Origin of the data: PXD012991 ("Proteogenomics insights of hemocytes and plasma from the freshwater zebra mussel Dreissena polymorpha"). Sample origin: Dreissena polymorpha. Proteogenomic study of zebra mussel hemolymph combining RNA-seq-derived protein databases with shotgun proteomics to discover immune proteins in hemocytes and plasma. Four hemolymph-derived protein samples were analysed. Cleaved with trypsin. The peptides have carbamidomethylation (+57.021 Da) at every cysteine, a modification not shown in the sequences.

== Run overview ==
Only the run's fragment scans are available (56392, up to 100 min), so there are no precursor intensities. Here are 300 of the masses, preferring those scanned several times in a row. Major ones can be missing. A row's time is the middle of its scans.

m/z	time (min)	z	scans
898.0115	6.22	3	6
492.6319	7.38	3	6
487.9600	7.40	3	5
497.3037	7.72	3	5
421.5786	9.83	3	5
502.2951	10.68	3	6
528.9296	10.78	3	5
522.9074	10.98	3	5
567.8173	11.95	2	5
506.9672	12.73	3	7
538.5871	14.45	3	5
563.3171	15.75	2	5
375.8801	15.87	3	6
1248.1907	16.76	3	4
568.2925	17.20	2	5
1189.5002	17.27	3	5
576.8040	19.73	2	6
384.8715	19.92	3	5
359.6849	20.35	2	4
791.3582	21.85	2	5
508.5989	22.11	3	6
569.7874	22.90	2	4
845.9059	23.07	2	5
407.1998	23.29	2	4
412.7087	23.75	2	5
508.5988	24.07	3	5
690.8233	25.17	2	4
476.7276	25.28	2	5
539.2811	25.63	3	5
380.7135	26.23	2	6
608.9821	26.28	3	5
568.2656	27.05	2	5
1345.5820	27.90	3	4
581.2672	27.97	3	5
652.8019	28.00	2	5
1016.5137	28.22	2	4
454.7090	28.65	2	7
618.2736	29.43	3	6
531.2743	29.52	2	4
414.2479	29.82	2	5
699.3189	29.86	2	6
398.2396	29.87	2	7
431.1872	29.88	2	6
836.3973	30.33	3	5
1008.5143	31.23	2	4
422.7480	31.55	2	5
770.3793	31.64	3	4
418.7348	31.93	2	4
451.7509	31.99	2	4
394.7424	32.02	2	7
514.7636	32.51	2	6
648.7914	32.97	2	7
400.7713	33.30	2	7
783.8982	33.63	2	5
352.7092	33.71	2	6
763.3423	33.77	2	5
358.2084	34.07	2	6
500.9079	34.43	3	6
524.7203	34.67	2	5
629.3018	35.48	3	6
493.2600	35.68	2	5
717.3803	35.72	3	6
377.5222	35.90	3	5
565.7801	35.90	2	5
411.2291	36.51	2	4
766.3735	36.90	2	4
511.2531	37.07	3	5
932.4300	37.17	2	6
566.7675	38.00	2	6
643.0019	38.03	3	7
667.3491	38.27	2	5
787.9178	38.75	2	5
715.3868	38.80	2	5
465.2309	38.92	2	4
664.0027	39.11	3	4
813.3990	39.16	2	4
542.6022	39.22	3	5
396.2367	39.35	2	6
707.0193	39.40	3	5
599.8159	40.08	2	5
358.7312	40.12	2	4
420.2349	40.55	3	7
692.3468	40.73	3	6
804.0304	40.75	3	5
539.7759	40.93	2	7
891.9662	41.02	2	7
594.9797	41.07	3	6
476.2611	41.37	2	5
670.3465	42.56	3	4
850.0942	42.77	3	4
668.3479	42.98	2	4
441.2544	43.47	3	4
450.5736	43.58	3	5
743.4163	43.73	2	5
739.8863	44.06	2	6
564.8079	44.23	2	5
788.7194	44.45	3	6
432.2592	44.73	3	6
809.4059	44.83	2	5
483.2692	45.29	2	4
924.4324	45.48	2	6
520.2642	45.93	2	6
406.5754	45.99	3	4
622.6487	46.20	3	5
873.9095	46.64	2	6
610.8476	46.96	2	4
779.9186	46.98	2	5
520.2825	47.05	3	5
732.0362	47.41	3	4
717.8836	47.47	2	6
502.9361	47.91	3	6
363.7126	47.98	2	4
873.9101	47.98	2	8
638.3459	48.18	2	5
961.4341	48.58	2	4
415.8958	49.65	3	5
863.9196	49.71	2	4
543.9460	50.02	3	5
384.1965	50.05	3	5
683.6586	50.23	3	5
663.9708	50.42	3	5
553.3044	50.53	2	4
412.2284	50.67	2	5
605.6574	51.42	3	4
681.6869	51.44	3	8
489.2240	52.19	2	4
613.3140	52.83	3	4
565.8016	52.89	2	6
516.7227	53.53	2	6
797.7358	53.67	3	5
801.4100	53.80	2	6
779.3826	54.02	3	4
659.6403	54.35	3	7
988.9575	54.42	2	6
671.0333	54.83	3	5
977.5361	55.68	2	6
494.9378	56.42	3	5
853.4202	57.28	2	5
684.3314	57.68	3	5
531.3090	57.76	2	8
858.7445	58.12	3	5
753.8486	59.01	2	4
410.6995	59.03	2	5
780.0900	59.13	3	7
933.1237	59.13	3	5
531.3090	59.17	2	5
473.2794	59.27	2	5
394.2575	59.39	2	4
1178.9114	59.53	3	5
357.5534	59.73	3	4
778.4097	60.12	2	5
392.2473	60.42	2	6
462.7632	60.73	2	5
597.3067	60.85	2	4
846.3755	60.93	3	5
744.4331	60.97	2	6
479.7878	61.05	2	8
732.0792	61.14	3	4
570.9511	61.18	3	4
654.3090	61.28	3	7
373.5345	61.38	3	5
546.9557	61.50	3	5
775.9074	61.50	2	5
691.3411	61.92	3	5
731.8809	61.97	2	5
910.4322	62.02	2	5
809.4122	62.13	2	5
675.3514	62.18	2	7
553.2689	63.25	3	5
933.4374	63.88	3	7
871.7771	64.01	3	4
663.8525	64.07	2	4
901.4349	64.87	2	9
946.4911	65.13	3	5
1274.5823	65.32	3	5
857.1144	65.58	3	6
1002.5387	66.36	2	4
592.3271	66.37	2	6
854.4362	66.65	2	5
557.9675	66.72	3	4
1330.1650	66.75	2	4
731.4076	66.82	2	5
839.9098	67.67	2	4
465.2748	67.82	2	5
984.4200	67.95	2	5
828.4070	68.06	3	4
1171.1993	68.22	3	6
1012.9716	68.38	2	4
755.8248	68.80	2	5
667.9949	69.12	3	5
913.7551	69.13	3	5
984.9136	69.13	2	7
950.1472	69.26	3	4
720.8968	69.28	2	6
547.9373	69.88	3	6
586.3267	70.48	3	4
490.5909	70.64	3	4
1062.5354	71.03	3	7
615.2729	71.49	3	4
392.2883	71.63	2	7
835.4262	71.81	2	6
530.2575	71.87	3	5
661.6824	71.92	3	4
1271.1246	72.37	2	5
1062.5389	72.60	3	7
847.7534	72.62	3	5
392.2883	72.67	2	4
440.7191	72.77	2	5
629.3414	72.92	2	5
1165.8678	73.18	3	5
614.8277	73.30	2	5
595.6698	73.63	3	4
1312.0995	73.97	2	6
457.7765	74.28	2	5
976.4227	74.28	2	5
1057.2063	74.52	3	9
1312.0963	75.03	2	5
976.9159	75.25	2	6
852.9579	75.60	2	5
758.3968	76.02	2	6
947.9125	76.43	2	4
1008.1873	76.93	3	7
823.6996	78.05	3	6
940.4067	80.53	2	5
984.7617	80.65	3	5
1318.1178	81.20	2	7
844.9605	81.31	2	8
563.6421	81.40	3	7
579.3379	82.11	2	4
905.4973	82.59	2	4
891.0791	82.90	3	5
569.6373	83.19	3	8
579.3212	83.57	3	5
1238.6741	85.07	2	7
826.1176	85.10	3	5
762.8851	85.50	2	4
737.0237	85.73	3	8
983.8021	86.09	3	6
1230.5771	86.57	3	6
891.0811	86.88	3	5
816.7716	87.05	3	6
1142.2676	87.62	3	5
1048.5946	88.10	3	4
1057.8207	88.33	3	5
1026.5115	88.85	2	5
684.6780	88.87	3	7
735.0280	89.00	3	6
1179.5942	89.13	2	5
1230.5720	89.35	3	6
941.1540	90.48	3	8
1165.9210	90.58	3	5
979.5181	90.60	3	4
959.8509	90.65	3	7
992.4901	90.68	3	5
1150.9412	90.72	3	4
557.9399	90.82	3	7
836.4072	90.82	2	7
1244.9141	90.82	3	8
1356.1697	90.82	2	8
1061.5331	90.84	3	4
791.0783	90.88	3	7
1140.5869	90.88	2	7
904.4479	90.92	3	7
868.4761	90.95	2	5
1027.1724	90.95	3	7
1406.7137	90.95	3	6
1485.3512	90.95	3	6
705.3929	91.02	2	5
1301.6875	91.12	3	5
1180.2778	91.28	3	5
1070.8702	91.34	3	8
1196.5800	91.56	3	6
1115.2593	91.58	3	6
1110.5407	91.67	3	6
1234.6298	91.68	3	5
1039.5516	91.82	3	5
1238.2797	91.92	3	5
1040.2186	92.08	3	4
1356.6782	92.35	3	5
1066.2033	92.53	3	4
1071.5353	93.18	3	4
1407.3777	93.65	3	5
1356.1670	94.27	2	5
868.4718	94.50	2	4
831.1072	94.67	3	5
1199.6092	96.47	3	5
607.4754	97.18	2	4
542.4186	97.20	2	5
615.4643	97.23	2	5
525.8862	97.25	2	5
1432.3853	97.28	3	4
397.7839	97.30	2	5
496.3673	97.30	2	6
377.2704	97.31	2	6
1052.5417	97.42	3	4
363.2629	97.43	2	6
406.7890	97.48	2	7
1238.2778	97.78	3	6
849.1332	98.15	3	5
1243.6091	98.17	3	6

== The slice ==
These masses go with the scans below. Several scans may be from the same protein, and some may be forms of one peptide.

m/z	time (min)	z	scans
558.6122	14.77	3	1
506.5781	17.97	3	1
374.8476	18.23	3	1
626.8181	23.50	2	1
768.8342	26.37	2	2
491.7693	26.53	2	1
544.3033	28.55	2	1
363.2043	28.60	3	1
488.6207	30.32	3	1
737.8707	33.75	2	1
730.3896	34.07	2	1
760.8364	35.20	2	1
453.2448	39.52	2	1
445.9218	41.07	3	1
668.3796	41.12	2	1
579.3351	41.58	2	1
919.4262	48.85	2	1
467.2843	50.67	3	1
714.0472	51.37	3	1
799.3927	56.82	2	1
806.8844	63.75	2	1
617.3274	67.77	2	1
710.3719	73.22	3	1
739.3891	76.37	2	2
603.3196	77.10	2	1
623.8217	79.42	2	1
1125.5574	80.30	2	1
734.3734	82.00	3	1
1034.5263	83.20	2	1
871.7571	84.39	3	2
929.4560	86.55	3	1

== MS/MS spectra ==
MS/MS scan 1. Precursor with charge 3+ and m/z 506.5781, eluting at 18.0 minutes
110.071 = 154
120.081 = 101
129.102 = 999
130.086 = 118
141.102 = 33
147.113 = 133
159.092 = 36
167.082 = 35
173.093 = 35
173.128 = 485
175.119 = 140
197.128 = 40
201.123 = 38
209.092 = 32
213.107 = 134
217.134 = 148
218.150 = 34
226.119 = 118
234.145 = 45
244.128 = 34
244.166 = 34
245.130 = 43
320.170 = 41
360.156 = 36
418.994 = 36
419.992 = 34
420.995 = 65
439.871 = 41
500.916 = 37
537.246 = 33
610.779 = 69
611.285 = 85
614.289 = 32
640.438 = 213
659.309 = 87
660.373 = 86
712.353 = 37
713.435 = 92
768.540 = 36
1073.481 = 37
Fragment matches:
147.113	y1
234.145	y2
614.289	y5
1073.481	y9
537.246	y9(2+)
610.779	y10(2+)
659.309	y11(2+)
439.871	y11(3+)
201.123	b2
129.102	y1-H2O
130.086	y1-NH3
173.093	y3-NH3(2+)
173.128	a2
360.156	int. PFD
110.071	imm H
120.081	imm F
611.285	y10(2+) M+1
Candidate: TVPFDEKSHDQSK
Conf.: almost certain, 99%
Close rivals: n/a

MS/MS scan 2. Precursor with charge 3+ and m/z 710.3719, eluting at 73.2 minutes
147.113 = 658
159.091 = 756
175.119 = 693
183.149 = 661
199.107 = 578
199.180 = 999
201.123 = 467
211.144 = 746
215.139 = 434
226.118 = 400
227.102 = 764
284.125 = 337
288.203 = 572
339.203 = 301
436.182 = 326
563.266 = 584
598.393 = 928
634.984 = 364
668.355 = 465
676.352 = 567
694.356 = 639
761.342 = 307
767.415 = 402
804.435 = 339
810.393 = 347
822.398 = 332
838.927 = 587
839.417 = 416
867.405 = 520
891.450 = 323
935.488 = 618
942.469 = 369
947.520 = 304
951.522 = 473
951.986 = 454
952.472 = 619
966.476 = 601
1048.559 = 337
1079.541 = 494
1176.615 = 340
Fragment matches:
147.113	y1
563.266	y5
676.352	y6
804.435	y7
951.522	y8
838.927	y15(2+)
951.986	y17(2+)
634.984	y17(3+)
199.180	a2
284.125	int. PEG
Candidate: LIPEGPEEEALFKLGEETK
Conf.: highly likely, 90%
Close rivals: n/a

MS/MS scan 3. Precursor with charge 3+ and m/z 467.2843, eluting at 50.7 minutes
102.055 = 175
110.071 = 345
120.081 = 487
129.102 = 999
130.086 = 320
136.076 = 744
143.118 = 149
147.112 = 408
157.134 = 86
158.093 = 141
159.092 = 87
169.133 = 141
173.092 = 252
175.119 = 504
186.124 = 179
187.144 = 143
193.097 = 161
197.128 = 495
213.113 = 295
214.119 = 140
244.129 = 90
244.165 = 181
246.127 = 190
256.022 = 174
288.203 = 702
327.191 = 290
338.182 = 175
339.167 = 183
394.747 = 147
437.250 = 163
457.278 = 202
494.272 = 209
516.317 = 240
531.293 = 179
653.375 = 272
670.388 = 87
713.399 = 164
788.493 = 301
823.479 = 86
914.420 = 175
Fragment matches:
147.112	y1
187.144	y3(2+)
788.493	y7
394.747	y7(2+)
129.102	y1-H2O
130.086	y1-NH3
338.182	b3-H2O
339.167	b3-NH3
437.250	b4-H2O
494.272	b5-H2O
Candidate: QLNVGVTADKLIK isolated at M+1
Conf.: more likely than not, 75%
Close rivals: n/a

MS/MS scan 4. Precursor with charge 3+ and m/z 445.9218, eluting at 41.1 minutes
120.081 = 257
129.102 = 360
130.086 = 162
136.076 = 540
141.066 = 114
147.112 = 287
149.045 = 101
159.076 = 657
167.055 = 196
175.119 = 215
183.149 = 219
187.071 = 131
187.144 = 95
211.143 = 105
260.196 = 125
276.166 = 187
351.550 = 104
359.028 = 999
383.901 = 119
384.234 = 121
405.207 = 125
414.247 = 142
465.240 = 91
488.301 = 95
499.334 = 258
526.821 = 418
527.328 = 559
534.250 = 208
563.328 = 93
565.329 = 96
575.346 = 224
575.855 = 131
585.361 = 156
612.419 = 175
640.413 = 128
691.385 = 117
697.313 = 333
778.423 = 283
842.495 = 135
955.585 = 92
Fragment matches:
147.112	y1
260.196	y2
488.301	y4
585.361	y5
842.495	y7
955.585	y8
526.821	y9(2+)
351.550	y9(3+)
575.346	y10(2+)
383.901	y10(3+)
187.071	b2
129.102	y1-H2O
130.086	y1-NH3
159.076	a2
565.329	int. PPLEK
384.234	y10(3+) M+1
Candidate: DAPPLEKPEVIK
Conf.: almost certain, 99%
Close rivals: n/a
Probable second peptide in the scan: RISGLIYEETR (3+, m/z 446.25): y1 175.119, y2 276.166, y3 405.207, b4 414.247, b5 527.328, y4 534.250, b6 640.413, y5 697.313

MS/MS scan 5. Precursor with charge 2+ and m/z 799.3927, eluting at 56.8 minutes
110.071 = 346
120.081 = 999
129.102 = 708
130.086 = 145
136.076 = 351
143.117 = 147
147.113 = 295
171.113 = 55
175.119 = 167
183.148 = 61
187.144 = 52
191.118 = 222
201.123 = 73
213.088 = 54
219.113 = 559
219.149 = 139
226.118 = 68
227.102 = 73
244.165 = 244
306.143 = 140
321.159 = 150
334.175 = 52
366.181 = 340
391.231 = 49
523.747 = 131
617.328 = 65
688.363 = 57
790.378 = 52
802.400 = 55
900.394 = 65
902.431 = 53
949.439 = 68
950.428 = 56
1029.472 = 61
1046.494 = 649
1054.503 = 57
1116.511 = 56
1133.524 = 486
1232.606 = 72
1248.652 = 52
Fragment matches: no assignments
Candidate: unassigned

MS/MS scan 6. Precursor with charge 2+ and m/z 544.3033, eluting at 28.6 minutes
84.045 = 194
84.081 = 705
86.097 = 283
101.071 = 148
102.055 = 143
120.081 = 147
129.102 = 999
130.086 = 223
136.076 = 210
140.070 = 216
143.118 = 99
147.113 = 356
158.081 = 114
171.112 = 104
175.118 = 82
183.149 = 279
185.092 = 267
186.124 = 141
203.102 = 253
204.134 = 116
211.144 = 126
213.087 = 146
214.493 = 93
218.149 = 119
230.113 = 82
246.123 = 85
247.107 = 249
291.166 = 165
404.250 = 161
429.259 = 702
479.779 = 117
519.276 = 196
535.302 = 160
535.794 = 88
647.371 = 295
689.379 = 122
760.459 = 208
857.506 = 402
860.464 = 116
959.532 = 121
Fragment matches:
147.113	y1
204.134	y2
291.166	y3
404.250	y4
519.276	y5
647.371	y6
760.459	y7
857.506	y8
429.259	y8(2+)
479.779	y9(2+)
129.102	y1-H2O
130.086	y1-NH3
186.124	y2-H2O
213.087	b2-H2O
102.055	a1
203.102	a2
535.302	precursor-H2O(2+)
535.794	precursor-NH3(2+)
183.149	int. PL-CO
211.144	int. PL
84.045	imm E-H2O
84.081	imm K-NH3
86.097	imm L/I
Candidate: ETPLKDISGK
Conf.: almost certain, 99%
Close rivals: n/a

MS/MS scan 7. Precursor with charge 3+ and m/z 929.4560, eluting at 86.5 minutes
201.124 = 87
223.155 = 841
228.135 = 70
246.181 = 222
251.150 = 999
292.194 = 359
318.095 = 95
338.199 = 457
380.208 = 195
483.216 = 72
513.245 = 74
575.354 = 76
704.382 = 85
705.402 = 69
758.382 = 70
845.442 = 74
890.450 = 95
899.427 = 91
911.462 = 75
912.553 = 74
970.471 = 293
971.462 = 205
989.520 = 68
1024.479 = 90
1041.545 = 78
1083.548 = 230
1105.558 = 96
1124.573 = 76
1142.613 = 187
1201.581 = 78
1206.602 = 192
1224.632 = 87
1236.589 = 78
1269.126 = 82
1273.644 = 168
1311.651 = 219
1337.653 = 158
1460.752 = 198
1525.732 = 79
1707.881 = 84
Fragment matches:
246.181	y2
845.442	y7
1105.558	y9
1206.602	y10
1337.653	y11
251.150	b2
513.245	b4
899.427	b8
970.471	b9
1083.548	b10
1311.651	b12
1142.613	y10-CH4SO
1273.644	y11-CH4SO
1525.732	y13-CH4SO
380.208	b3-H2O
223.155	a2
Candidate: HLFDGTIDAIIDHMTLM(ox)LQDQDVK isolated at M+1
Conf.: highly likely, 90%
Close rivals: n/a

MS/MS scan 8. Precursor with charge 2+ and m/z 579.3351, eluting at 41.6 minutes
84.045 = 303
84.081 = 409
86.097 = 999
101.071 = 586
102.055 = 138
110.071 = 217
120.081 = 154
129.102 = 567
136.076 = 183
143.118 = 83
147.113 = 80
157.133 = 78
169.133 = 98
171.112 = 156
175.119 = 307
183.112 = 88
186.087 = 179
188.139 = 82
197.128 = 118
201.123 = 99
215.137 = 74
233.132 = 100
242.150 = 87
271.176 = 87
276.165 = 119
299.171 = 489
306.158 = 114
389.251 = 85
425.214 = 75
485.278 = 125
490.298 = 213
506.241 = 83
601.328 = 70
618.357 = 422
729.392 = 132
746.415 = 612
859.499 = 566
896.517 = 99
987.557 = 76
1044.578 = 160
Fragment matches:
175.119	y1
276.165	y2
389.251	y3
490.298	y4
618.357	y5
746.415	y6
859.499	y7
987.557	y8
1044.578	y9
171.112	b2
299.171	b3
601.328	y5-NH3
729.392	y6-NH3
485.278	y8-H2O(2+)
143.118	a2
271.176	a3
186.087	int. GQ
197.128	int. TL-H2O
215.137	int. TL
242.150	int. QL
84.045	imm Q-NH3
86.097	imm L/I
101.071	imm Q
Candidate: LGQLQQTLTR
Conf.: almost certain, 99%
Close rivals: n/a

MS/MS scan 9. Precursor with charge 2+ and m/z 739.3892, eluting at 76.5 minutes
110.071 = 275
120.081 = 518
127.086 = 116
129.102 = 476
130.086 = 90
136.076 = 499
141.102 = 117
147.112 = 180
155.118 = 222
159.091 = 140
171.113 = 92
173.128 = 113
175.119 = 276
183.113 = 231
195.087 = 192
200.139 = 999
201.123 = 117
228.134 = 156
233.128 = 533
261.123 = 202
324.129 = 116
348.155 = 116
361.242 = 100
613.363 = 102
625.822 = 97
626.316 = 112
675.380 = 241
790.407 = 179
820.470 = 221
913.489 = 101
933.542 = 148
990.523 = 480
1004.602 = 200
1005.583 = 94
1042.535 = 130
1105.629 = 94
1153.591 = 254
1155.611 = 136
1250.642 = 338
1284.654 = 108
Fragment matches:
147.112	y1
361.242	y3
675.380	y5
790.407	y6
990.523	y8
1153.591	y9
1250.642	y10
625.822	y10(2+)
228.134	b2
129.102	y1-H2O
130.086	y1-NH3
200.139	a2
173.128	int. SL-CO
183.113	int. SL-H2O
201.123	int. SL
233.128	int. PY-CO
261.123	int. PY
348.155	int. PYS
136.076	imm Y
159.091	imm W
Candidate: NLPYSLDWQTLK
Conf.: almost certain, 99%
Close rivals: n/a

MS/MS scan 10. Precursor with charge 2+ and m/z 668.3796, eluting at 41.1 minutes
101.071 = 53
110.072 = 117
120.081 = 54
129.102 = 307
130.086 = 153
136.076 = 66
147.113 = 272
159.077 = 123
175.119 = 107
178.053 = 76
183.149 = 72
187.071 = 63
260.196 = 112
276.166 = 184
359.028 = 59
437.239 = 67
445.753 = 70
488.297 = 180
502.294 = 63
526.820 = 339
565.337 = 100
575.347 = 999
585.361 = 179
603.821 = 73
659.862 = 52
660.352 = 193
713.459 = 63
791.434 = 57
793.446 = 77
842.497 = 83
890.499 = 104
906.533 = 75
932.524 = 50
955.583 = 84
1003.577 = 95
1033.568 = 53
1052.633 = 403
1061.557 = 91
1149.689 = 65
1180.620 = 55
The same neutral mass as scan 4, in a different charge state and at about the same time. Shared peaks include scan 4's b2, y1, y2, y5, y7, y8, y9(2+) and y10(2+).
Fragment matches:
147.113	y1
260.196	y2
585.361	y5
713.459	y6
842.497	y7
955.583	y8
1052.633	y9
526.820	y9(2+)
1149.689	y10
575.347	y10(2+)
187.071	b2
129.102	y1-H2O
130.086	y1-NH3
159.077	a2
659.862	precursor-NH3(2+)
437.239	int. PPLE
565.337	int. PPLEK
Candidate: DAPPLEKPEVIK
Conf.: almost certain, 99%
Close rivals: n/a

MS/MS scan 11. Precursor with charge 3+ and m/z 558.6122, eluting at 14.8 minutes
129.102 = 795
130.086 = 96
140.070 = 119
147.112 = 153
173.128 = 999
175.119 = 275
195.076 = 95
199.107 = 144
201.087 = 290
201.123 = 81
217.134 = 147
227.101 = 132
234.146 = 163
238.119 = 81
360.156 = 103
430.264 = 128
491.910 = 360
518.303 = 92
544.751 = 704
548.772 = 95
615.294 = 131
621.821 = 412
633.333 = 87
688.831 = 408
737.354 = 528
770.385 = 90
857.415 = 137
Relative to scan 1, the neutral mass is about 156.10 Da heavier. Shared peaks include that scan's b2. Moved by the same mass, divided by the ion's charge: that scan's y5 to 770.385 (y6 here), y9(2+) to 615.294 (y10(2+) here), y10(2+) to 688.831 (y11(2+) here), y11(2+) to 737.354 (y12(2+) here), y11(3+) to 491.910 (y12(3+) here).
Fragment matches:
175.119	y1
518.303	y4
633.333	y5
770.385	y6
857.415	y7
615.294	y10(2+)
688.831	y11(2+)
737.354	y12(2+)
491.910	y12(3+)
201.123	b2
548.772	y9-H2O(2+)
173.128	a2
360.156	int. PFD
Candidate: TVPFDEKSHDQSKR
Conf.: almost certain, 99%
Close rivals: n/a

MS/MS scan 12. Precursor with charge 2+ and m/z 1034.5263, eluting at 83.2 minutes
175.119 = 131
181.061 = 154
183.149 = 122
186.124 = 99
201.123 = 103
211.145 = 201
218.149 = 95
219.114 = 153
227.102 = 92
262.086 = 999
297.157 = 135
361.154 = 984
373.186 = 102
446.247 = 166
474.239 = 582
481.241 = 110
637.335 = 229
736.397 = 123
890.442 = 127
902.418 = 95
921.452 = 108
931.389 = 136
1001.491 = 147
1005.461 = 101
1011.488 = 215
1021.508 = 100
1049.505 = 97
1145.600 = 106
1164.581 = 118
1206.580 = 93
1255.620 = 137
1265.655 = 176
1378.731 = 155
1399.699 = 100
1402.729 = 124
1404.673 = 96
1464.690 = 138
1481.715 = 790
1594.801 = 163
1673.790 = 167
Fragment matches:
481.241	y4
637.335	y6
736.397	y7
1011.488	y10
1255.620	y12
1481.715	y14
1594.801	y15
262.086	b2
361.154	b3
474.239	b4
186.124	y2-H2O
1464.690	y14-NH3
297.157	b3-CH4SO
446.247	a4
183.149	int. IP-CO
211.145	int. IP
227.102	int. PE
Candidate: NM(ox)VIIPEMIGSMVGVYNGK
Conf.: highly likely, 90%
Close rivals: n/a

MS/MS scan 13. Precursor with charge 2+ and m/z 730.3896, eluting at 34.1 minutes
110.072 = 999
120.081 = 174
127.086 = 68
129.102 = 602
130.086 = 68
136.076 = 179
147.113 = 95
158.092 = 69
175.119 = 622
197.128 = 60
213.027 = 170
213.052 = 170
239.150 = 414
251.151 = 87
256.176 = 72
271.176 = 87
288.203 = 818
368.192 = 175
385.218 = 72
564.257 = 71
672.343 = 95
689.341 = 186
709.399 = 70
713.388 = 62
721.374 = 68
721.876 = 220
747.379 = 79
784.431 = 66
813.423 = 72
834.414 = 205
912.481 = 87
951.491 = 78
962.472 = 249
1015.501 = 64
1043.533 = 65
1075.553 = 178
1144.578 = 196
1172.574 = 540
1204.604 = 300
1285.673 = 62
Fragment matches:
175.119	y1
288.203	y2
747.379	y6
834.414	y7
962.472	y8
1075.553	y9
1204.604	y10
256.176	b2
385.218	b3
713.388	b6
784.431	b7
912.481	b8
1043.533	b9
1172.574	b10
1285.673	b11
158.092	y1-NH3
271.176	y2-NH3
672.343	y11-NH3(2+)
239.150	b2-NH3
368.192	b3-NH3
1144.578	a10
721.374	precursor-H2O(2+)
721.876	precursor-NH3(2+)
Candidate: VREIQSAQMEIR
Conf.: almost certain, 99%
Close rivals: n/a

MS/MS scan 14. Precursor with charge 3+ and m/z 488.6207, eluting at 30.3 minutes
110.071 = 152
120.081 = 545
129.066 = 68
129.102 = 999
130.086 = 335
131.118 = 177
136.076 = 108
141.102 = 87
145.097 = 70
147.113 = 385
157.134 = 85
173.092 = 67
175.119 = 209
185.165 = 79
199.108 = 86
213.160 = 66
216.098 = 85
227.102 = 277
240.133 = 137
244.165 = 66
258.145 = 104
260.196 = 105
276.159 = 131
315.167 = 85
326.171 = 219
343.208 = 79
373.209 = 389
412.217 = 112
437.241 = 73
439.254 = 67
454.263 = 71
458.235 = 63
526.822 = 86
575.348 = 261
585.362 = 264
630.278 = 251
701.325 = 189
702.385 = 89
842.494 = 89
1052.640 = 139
Against scan 10, this peptide measures about 128.10 Da heavier. The peaks in common include scan 10's y1, y2, y5, y7, y9, y9(2+) and y10(2+). Shifted by that mass: that scan's b2 to 315.167 (b3 here).
Fragment matches:
147.113	y1
260.196	y2
585.362	y5
842.494	y7
1052.640	y9
526.822	y9(2+)
575.348	y10(2+)
315.167	b3
412.217	b4
129.102	y1-H2O
130.086	y1-NH3
227.102	b2-NH3
326.171	int. PEV
437.241	int. PPLE
439.254	int. PEVI
454.263	int. KPEV
Candidate: KDAPPLEKPEVIK
Conf.: almost certain, 99%
Close rivals: n/a

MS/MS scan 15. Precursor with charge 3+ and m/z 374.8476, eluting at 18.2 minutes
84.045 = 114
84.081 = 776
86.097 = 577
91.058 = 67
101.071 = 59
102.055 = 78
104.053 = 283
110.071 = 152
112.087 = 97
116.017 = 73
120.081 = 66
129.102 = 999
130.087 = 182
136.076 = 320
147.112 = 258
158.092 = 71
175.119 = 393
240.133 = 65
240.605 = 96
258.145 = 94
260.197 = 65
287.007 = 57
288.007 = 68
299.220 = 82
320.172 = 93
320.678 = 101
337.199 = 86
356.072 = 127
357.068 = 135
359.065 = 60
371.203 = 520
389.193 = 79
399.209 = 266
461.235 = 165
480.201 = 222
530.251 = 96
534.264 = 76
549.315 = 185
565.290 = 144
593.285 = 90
Fragment matches:
175.119	y1
399.209	y3
530.251	y4
320.172	b2
480.201	b3
240.605	b3(2+)
593.285	b4
158.092	y1-NH3
565.290	a4
86.097	imm L/I
104.053	imm M
110.071	imm H
112.087	imm R-NH3
136.076	imm Y
Candidate: RYCLMSHR
Conf.: almost certain, 99%
Close rivals: n/a

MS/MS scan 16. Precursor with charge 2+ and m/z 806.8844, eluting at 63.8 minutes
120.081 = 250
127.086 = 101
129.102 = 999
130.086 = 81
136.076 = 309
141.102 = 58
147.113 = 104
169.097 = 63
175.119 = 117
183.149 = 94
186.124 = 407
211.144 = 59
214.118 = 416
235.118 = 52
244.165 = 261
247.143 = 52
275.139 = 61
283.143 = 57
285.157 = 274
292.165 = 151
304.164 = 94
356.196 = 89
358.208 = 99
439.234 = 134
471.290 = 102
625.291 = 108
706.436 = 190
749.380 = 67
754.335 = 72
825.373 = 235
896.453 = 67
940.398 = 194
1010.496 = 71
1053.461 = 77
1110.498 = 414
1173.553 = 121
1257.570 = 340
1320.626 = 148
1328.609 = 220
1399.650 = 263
Fragment matches:
175.119	y1
625.291	y5
754.335	y6
825.373	y7
940.398	y8
1110.498	y10
1257.570	y11
1328.609	y12
1399.650	y13
214.118	b2
285.157	b3
356.196	b4
186.124	a2
120.081	imm F
136.076	imm Y
Candidate: NVAAFGLDAEAEYSR
Conf.: almost certain, 99%
Close rivals: n/a

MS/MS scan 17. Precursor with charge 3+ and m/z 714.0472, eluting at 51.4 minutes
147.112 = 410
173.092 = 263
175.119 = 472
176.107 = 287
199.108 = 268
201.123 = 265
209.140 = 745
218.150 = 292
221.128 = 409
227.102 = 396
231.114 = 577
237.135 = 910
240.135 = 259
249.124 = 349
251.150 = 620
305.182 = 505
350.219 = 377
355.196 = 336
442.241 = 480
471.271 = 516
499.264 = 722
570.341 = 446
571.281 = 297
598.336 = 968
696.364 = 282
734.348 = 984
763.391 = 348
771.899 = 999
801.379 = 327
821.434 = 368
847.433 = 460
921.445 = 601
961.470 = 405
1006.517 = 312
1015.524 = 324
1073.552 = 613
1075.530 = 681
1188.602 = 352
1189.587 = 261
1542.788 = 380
Fragment matches:
147.112	y1
218.150	y2
305.182	y3
442.241	y4
571.281	y5
734.348	y6
847.433	y7
961.470	y8
1188.602	y10
1542.788	y13
771.899	y13(2+)
821.434	y14(2+)
249.124	b2
499.264	b4
598.336	b5
201.123	y2-NH3
763.391	y13-NH3(2+)
231.114	b2-H2O
221.128	a2
471.271	a4
570.341	a5
199.108	int. PE-CO
209.140	int. HV-CO
227.102	int. PE
237.135	int. HV
251.150	int. LH
350.219	int. LHV
355.196	int. PEK
696.364	int. PEKLNN
Candidate: FTLHVPEKLNNIYEHSAK
Conf.: almost certain, 99%
Close rivals: n/a

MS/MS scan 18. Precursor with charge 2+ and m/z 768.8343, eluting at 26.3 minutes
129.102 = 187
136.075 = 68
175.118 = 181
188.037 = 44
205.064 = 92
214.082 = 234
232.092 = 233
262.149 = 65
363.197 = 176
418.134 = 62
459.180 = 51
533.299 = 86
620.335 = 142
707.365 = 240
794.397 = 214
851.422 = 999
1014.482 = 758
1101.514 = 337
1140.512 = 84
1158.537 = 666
Fragment matches:
175.118	y1
262.149	y2
363.197	y3
533.299	y5
620.335	y6
707.365	y7
794.397	y8
851.422	y9
1014.482	y10
1101.514	y11
1158.537	y12
232.092	b3
214.082	b3-H2O
418.134	b5-H2O
459.180	b6-CH4SO
205.064	int. GM(ox)
136.075	imm Y
Candidate: SSGM(ox)GSYGSSSGLTSR
Conf.: almost certain, 99%
Close rivals: n/a

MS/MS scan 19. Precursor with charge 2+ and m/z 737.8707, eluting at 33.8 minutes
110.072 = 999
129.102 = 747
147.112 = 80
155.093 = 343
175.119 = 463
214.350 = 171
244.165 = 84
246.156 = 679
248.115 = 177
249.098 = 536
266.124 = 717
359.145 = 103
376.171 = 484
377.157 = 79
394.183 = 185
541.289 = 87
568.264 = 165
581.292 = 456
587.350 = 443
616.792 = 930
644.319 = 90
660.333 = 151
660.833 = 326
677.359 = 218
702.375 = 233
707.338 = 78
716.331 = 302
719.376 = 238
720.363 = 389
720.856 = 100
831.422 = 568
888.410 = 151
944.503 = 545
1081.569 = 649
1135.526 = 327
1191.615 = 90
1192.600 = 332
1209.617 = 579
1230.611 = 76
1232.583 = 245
Fragment matches:
175.119	y1
246.156	y2
587.350	y5
702.375	y6
831.422	y7
944.503	y8
1081.569	y9
541.289	y9(2+)
1209.617	y10
266.124	b2
394.183	b3
644.319	b5
888.410	b7
1191.615	y10-H2O
1192.600	y10-NH3
660.333	y11-H2O(2+)
660.833	y11-NH3(2+)
248.115	b2-H2O
249.098	b2-NH3
376.171	b3-H2O
377.157	b3-NH3
110.072	imm H
Candidate: HQQHIEDVLEAR
Conf.: almost certain, 99%
Close rivals: n/a

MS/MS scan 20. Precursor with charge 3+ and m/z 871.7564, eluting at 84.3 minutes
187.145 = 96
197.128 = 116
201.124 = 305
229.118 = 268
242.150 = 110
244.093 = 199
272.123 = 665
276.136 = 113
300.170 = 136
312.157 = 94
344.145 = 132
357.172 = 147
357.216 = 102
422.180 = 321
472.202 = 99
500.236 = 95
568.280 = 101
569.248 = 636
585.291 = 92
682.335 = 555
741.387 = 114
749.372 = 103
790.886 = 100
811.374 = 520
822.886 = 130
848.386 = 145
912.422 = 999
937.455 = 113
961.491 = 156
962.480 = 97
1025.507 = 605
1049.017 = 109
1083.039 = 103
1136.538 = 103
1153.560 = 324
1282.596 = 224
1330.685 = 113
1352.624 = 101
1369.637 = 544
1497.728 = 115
Fragment matches:
422.180	y3
569.248	y4
682.335	y5
811.374	y6
912.422	y7
1025.507	y8
1153.560	y9
1282.596	y10
1369.637	y11
1497.728	y12
749.372	y12(2+)
822.886	y13(2+)
272.123	b3
500.236	b5
1136.538	y9-NH3
568.280	y9-H2O(2+)
1352.624	y11-NH3
790.886	y13-CH4SO(2+)
201.124	int. DL-CO
229.118	int. DL
242.150	int. QL
244.093	int. DQ
276.136	int. M(ox)K
344.145	int. DLD
472.202	int. DLDQ
Candidate: GVDLDQLLDM(ox)KSEQLTELFSCR
Conf.: almost certain, 99%
Close rivals: n/a

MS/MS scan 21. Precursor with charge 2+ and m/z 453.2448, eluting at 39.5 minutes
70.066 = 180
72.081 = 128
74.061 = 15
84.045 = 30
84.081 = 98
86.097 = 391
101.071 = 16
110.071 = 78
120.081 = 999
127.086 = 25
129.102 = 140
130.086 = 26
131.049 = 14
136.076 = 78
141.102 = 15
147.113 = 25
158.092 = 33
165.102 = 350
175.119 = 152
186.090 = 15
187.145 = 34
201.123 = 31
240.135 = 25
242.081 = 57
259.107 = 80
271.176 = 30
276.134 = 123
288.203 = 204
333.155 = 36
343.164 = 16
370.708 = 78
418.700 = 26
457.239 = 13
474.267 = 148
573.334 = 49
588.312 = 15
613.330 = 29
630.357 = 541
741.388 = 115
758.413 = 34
Fragment matches:
175.119	y1
288.203	y2
474.267	y4
573.334	y5
630.357	y6
758.413	y7
276.134	b2
333.155	b3
158.092	y1-NH3
271.176	y2-NH3
457.239	y4-NH3
613.330	y6-NH3
741.388	y7-NH3
370.708	y7-H2O(2+)
259.107	b2-NH3
72.081	imm V
84.045	imm E-H2O
86.097	imm L/I
101.071	imm Q
120.081	imm F
Candidate: FQGVGEIR
Conf.: almost certain, 99%
Close rivals: n/a

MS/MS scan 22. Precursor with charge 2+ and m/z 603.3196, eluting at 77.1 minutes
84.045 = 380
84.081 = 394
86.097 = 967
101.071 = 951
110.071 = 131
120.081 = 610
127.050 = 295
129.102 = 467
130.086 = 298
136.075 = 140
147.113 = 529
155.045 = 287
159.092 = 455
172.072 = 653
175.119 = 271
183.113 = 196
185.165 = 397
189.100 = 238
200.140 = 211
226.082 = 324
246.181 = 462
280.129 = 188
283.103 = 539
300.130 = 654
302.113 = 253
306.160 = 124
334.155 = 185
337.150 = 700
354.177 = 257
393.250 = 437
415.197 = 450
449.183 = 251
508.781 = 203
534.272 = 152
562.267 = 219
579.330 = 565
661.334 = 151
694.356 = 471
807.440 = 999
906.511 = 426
Fragment matches:
147.113	y1
246.181	y2
393.250	y3
579.330	y4
694.356	y5
807.440	y6
906.511	y7
172.072	b2
300.130	b3
129.102	y1-H2O
130.086	y1-NH3
508.781	y8-H2O(2+)
155.045	b2-NH3
283.103	b3-NH3
302.113	int. DW
306.160	int. WF-CO
334.155	int. WF
415.197	int. LDW
449.183	int. DWF
562.267	int. LDWF
84.045	imm Q-NH3
84.081	imm K-NH3
86.097	imm L/I
101.071	imm Q
120.081	imm F
159.092	imm W
Candidate: GNQVLDWFVK
Conf.: almost certain, 99%
Close rivals: n/a

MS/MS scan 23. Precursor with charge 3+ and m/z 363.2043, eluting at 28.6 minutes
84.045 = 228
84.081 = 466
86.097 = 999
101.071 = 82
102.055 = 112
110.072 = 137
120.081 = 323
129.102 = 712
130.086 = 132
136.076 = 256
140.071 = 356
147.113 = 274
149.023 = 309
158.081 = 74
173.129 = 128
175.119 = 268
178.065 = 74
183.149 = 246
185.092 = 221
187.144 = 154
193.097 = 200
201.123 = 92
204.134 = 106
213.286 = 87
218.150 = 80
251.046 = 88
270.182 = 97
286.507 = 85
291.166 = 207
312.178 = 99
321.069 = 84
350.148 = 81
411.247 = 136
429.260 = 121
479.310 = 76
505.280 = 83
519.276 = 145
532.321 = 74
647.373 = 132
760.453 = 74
The same neutral mass as scan 6, at another charge and at about the same time. Recurring here: scan 6's y1, y2, y3, y5, y6, y7 and y8(2+).
Fragment matches:
147.113	y1
204.134	y2
291.166	y3
519.276	y5
647.373	y6
760.453	y7
429.260	y8(2+)
286.507	y8(3+)
129.102	y1-H2O
130.086	y1-NH3
102.055	a1
84.045	imm E-H2O
84.081	imm K-NH3
86.097	imm L/I
Candidate: ETPLKDISGK
Conf.: almost certain, 99%
Close rivals: n/a

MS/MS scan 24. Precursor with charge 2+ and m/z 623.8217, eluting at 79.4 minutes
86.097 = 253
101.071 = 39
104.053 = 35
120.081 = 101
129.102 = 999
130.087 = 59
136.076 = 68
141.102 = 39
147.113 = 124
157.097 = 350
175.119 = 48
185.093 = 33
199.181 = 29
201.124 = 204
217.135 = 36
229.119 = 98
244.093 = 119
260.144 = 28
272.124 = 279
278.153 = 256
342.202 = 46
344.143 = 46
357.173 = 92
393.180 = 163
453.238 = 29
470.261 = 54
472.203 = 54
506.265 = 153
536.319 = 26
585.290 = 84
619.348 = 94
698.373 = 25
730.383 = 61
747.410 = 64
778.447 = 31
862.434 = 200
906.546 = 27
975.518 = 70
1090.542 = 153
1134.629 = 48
Fragment matches:
147.113	y1
278.153	y2
393.180	y3
506.265	y4
619.348	y5
747.410	y6
862.434	y7
975.518	y8
1090.542	y9
157.097	b2
272.124	b3
130.087	y1-NH3
260.144	y2-H2O
730.383	y6-NH3
129.102	a2
201.124	int. DL-CO
229.119	int. DL
244.093	int. DQ
342.202	int. LLD
344.143	int. DLD
470.261	int. LDQL
472.203	int. DLDQ
86.097	imm L/I
101.071	imm Q
104.053	imm M
Candidate: GVDLDQLLDMK
Conf.: almost certain, 99%
Close rivals: n/a

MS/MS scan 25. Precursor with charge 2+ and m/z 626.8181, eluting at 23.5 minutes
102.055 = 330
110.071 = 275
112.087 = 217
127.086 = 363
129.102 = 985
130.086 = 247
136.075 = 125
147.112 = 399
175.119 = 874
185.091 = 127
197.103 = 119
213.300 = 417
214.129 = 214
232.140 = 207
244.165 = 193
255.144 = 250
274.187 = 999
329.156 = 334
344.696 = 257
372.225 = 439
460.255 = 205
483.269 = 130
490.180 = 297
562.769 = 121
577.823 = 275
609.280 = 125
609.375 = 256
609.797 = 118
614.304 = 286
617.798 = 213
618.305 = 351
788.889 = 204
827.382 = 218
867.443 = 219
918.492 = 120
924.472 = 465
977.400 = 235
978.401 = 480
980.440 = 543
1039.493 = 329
Fragment matches:
175.119	y1
483.269	y5
614.304	y6
867.443	y9
924.472	y10
1039.493	y11
214.129	b2
329.156	b3
827.382	b9
255.144	y2-NH3
197.103	b2-NH3
617.798	precursor-H2O(2+)
618.305	precursor-NH3(2+)
112.087	imm R-NH3
Candidate: GRDGPGVMGPGPR
Conf.: highly likely, 90%
Close rivals: n/a

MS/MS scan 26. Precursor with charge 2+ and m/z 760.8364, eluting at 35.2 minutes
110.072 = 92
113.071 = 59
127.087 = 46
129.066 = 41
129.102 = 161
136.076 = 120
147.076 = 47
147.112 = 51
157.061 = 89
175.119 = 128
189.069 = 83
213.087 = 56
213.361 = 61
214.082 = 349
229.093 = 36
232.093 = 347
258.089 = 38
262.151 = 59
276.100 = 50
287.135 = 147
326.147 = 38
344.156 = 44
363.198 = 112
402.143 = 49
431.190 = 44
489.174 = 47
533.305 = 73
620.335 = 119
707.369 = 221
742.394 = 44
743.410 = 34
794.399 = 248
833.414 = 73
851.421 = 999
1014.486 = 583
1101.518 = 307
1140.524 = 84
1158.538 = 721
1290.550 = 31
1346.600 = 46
Against scan 18, the neutral mass is about 16.00 Da lighter. The peaks in common include scan 18's y5, y6, y7, y8, y9, y10, y11 and y12.
Fragment matches:
175.119	y1
262.151	y2
363.198	y3
533.305	y5
620.335	y6
707.369	y7
794.399	y8
851.421	y9
1014.486	y10
1101.518	y11
1158.538	y12
1346.600	y14
232.093	b3
833.414	y9-H2O
1140.524	y12-H2O
157.061	b2-H2O
214.082	b3-H2O
402.143	b5-H2O
489.174	b6-H2O
147.076	a2
189.069	int. GM
258.089	int. SGM-H2O
276.100	int. SGM
136.076	imm Y
Candidate: SSGMGSYGSSSGLTSR
Conf.: almost certain, 99%
Close rivals: n/a

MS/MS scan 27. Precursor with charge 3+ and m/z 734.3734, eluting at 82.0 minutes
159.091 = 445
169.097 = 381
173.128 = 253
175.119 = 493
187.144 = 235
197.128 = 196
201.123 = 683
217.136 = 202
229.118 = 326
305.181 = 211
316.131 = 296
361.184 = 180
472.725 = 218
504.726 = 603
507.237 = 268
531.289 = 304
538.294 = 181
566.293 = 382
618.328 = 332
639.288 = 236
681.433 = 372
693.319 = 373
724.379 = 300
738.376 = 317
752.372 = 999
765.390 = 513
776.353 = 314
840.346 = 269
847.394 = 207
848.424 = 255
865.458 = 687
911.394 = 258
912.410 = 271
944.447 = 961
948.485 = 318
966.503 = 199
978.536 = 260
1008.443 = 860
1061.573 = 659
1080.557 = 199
Fragment matches:
305.181	y3
507.237	y5
693.319	y6
840.346	y7
911.394	y8
1008.443	y9
504.726	y9(2+)
201.123	b2
566.293	b5
752.372	b6
865.458	b7
978.536	b8
776.353	y7-CH4SO
847.394	y8-CH4SO
944.447	y9-CH4SO
472.725	y9-CH4SO(2+)
1061.573	b9-H2O
531.289	b9-H2O(2+)
173.128	a2
538.294	a5
724.379	a6
169.097	int. PA
229.118	int. DI
316.131	int. PAM(ox)
159.091	imm W
Candidate: ISDIHWILTIPAM(ox)WSDASK isolated at M+1
Conf.: almost certain, 99%
Close rivals: n/a

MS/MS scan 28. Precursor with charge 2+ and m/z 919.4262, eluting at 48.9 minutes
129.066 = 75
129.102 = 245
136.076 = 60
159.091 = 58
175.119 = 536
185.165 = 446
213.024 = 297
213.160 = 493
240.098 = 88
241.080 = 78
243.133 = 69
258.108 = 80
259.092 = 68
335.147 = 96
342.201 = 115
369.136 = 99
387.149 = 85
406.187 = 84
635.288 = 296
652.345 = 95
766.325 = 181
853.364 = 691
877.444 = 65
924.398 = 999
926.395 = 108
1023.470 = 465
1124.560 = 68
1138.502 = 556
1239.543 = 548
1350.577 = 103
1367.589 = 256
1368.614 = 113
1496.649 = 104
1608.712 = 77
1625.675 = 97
Fragment matches:
175.119	y1
335.147	y2
406.187	y3
635.288	y5
766.325	y6
853.364	y7
924.398	y8
1023.470	y9
1138.502	y10
1239.543	y11
1367.589	y12
1496.649	y13
1625.675	y14
213.160	b2
342.201	b3
1350.577	y12-NH3
185.165	a2
240.098	int. EQ-H2O
241.080	int. EE-H2O
243.133	int. LE
258.108	int. EQ
259.092	int. EE
387.149	int. EEQ
Candidate: VLEEQTDVASMTQACR
Conf.: almost certain, 99%
Close rivals: n/a

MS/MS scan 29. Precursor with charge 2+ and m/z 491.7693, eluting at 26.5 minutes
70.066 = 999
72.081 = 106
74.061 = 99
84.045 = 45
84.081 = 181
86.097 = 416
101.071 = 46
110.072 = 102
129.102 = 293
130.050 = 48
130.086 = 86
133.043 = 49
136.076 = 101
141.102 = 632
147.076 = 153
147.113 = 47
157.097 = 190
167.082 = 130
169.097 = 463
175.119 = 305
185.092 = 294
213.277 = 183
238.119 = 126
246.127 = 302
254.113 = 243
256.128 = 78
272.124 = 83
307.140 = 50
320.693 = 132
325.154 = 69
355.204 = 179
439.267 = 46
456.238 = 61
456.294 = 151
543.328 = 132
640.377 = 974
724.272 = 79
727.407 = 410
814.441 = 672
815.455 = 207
Fragment matches:
175.119	y1
456.294	y4
543.328	y5
640.377	y6
320.693	y6(2+)
727.407	y7
814.441	y8
169.097	b2
256.128	b3
439.267	y4-NH3
355.204	y7-H2O(2+)
238.119	b3-H2O
325.154	b4-H2O
141.102	a2
157.097	int. PS-CO
167.082	int. PS-H2O
185.092	int. PS
254.113	int. PSS-H2O
272.124	int. PSS
70.066	imm P
86.097	imm L/I
Candidate: APSSPSPALR
Conf.: almost certain, 99%
Close rivals: n/a

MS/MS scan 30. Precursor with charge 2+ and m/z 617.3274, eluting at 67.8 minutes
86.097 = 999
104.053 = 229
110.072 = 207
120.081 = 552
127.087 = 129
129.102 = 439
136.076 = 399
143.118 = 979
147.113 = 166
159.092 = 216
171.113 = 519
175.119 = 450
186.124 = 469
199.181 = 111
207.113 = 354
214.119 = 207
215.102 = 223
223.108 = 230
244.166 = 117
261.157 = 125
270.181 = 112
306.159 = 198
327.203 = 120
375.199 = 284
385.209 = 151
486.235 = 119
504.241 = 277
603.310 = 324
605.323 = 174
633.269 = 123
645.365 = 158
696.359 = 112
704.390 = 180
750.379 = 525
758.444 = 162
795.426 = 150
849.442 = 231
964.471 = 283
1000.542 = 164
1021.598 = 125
Fragment matches:
147.113	y1
261.157	y3
375.199	y4
504.241	y5
603.310	y6
750.379	y7
849.442	y8
964.471	y9
171.113	b2
270.181	b3
385.209	b4
129.102	y1-H2O
186.124	y2-H2O
486.235	y5-H2O
143.118	a2
215.102	int. VD
86.097	imm L/I
120.081	imm F
Candidate: GIVDVFVENGGK
Conf.: almost certain, 99%
Close rivals: n/a

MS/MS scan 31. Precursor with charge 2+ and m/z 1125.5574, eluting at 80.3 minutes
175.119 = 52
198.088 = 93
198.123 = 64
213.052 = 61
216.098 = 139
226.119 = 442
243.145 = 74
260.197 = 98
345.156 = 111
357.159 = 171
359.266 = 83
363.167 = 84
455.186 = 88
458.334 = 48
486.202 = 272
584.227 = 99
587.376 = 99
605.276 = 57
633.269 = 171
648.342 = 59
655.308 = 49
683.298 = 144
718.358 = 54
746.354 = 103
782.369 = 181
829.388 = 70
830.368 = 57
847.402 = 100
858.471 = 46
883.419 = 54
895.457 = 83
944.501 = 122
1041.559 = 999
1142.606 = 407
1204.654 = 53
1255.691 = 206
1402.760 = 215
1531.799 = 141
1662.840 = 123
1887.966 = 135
Fragment matches:
260.197	y2
359.266	y3
458.334	y4
587.376	y5
944.501	y9
1041.559	y10
1142.606	y11
1255.691	y12
1402.760	y13
1531.799	y14
1662.840	y15
1887.966	y17
216.098	b2
363.167	b3
198.088	b2-H2O
345.156	b3-H2O
198.123	int. PQ-CO
226.119	int. PQ
357.159	int. PQM
455.186	int. PGNAD
486.202	int. PQME
633.269	int. PQMEF
746.354	int. PQMEFL
Candidate: NTFPQMEFLTPGNADEVVLK
Conf.: almost certain, 99%
Close rivals: n/a

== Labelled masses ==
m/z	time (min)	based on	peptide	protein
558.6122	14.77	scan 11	TVPFDEKSHDQSKR	Uncharacterized protein (A0A9D4KIX5)
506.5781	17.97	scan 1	TVPFDEKSHDQSK	Uncharacterized protein (A0A9D4KIX5)
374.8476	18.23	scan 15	RYCLMSHR	Peptidoglycan-recognition protein (A0A9D4CSJ6)
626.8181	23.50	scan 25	GRDGPGVMGPGPR	RRM domain-containing protein (A0A9D4KC28)
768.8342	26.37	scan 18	SSGM(ox)GSYGSSSGLTSR	RRM domain-containing protein (A0A9D4KC28)
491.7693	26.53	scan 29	APSSPSPALR	Peptidoglycan-recognition protein (A0A9D4CSJ6)
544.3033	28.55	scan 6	ETPLKDISGK	Uncharacterized protein (A0A9D4KIX5)
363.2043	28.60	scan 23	ETPLKDISGK	Uncharacterized protein (A0A9D4KIX5)
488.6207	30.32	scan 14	KDAPPLEKPEVIK	40S ribosomal protein S15 (A0A9D4QKN1)
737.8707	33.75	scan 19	HQQHIEDVLEAR	Uncharacterized protein (A0A9D4N6X1)
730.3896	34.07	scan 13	VREIQSAQMEIR	Peptidoglycan-recognition protein (A0A9D4CSJ6)
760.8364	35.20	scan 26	SSGMGSYGSSSGLTSR	RRM domain-containing protein (A0A9D4KC28)
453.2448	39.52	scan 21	FQGVGEIR	RRM domain-containing protein (A0A9D4KC28)
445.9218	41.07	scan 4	DAPPLEKPEVIK	40S ribosomal protein S15 (A0A9D4QKN1)
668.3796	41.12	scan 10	DAPPLEKPEVIK	40S ribosomal protein S15 (A0A9D4QKN1)
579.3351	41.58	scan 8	LGQLQQTLTR	Aminoacyl tRNA synthase complex-interacting multifunctional protein 2 (A0A9D4ERC1)
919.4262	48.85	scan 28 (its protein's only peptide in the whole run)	VLEEQTDVASMTQACR	Uncharacterized protein (A0A9D4I448) (rests on one peptide)
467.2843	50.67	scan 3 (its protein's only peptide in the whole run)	QLNVGVTADKLIK isolated at M+1 (uncertain)	Protein FAM114A2 (A0A9D4K5T9), if the peptide is right (rests on one peptide)
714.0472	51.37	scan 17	FTLHVPEKLNNIYEHSAK	Uncharacterized protein (A0A9D4KIX5)
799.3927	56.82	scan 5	not assigned	-
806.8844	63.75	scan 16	NVAAFGLDAEAEYSR	Uncharacterized protein (A0A9D4KIX5)
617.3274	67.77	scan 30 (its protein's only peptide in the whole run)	GIVDVFVENGGK	Uncharacterized protein (A0A9D4J6H9) (rests on one peptide)
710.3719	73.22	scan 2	LIPEGPEEEALFKLGEETK	HotDog ACOT-type domain-containing protein (A0A9D4FXF1)
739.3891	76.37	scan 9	NLPYSLDWQTLK	RRM domain-containing protein (A0A9D4KC28)
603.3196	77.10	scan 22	GNQVLDWFVK	Granulins domain-containing protein (A0A9D4C4F7)
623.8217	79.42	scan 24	GVDLDQLLDMK	40S ribosomal protein S15 (A0A9D4QKN1)
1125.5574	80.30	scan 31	NTFPQMEFLTPGNADEVVLK	Uncharacterized protein (A0A9D4KIX5)
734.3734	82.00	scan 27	ISDIHWILTIPAM(ox)WSDASK isolated at M+1	Uncharacterized protein (A0A9D4KIX5)
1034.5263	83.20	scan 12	NM(ox)VIIPEMIGSMVGVYNGK	40S ribosomal protein S15 (A0A9D4QKN1)
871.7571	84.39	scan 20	GVDLDQLLDM(ox)KSEQLTELFSCR	40S ribosomal protein S15 (A0A9D4QKN1)
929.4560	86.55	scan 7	HLFDGTIDAIIDHMTLM(ox)LQDQDVK isolated at M+1	Uncharacterized protein (A0A9D4KIX5)

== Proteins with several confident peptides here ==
- Scans 1, 6, 7, 11, 16, 17, 23, 27 and 31: 8 peptides of Uncharacterized protein (DPMN_114153, A0A9D4KIX5). These scans cover residues 53-67, 96-105, 139-157, 298-315, 347-370, 393-412 and 438-451 of its 565 residues.
- Scans 4, 10, 12, 14, 20 and 24: 5 peptides of 40S ribosomal protein S15 (DPMN_107047, A0A9D4QKN1). These scans cover residues 19-40, 65-77 and 82-100 of its 145 residues.
- Scans 9, 18, 21, 25 and 26: 4 peptides of RRM domain-containing protein (DPMN_109978, A0A9D4KC28). These scans cover residues 69-81, 358-373, 406-417 and 420-427 of its 476 residues.
- Scans 13, 15 and 29: 3 peptides of Peptidoglycan-recognition protein (DPMN_056893, A0A9D4CSJ6). These scans cover residues 36-45, 71-82 and 157-164 of its 190 residues.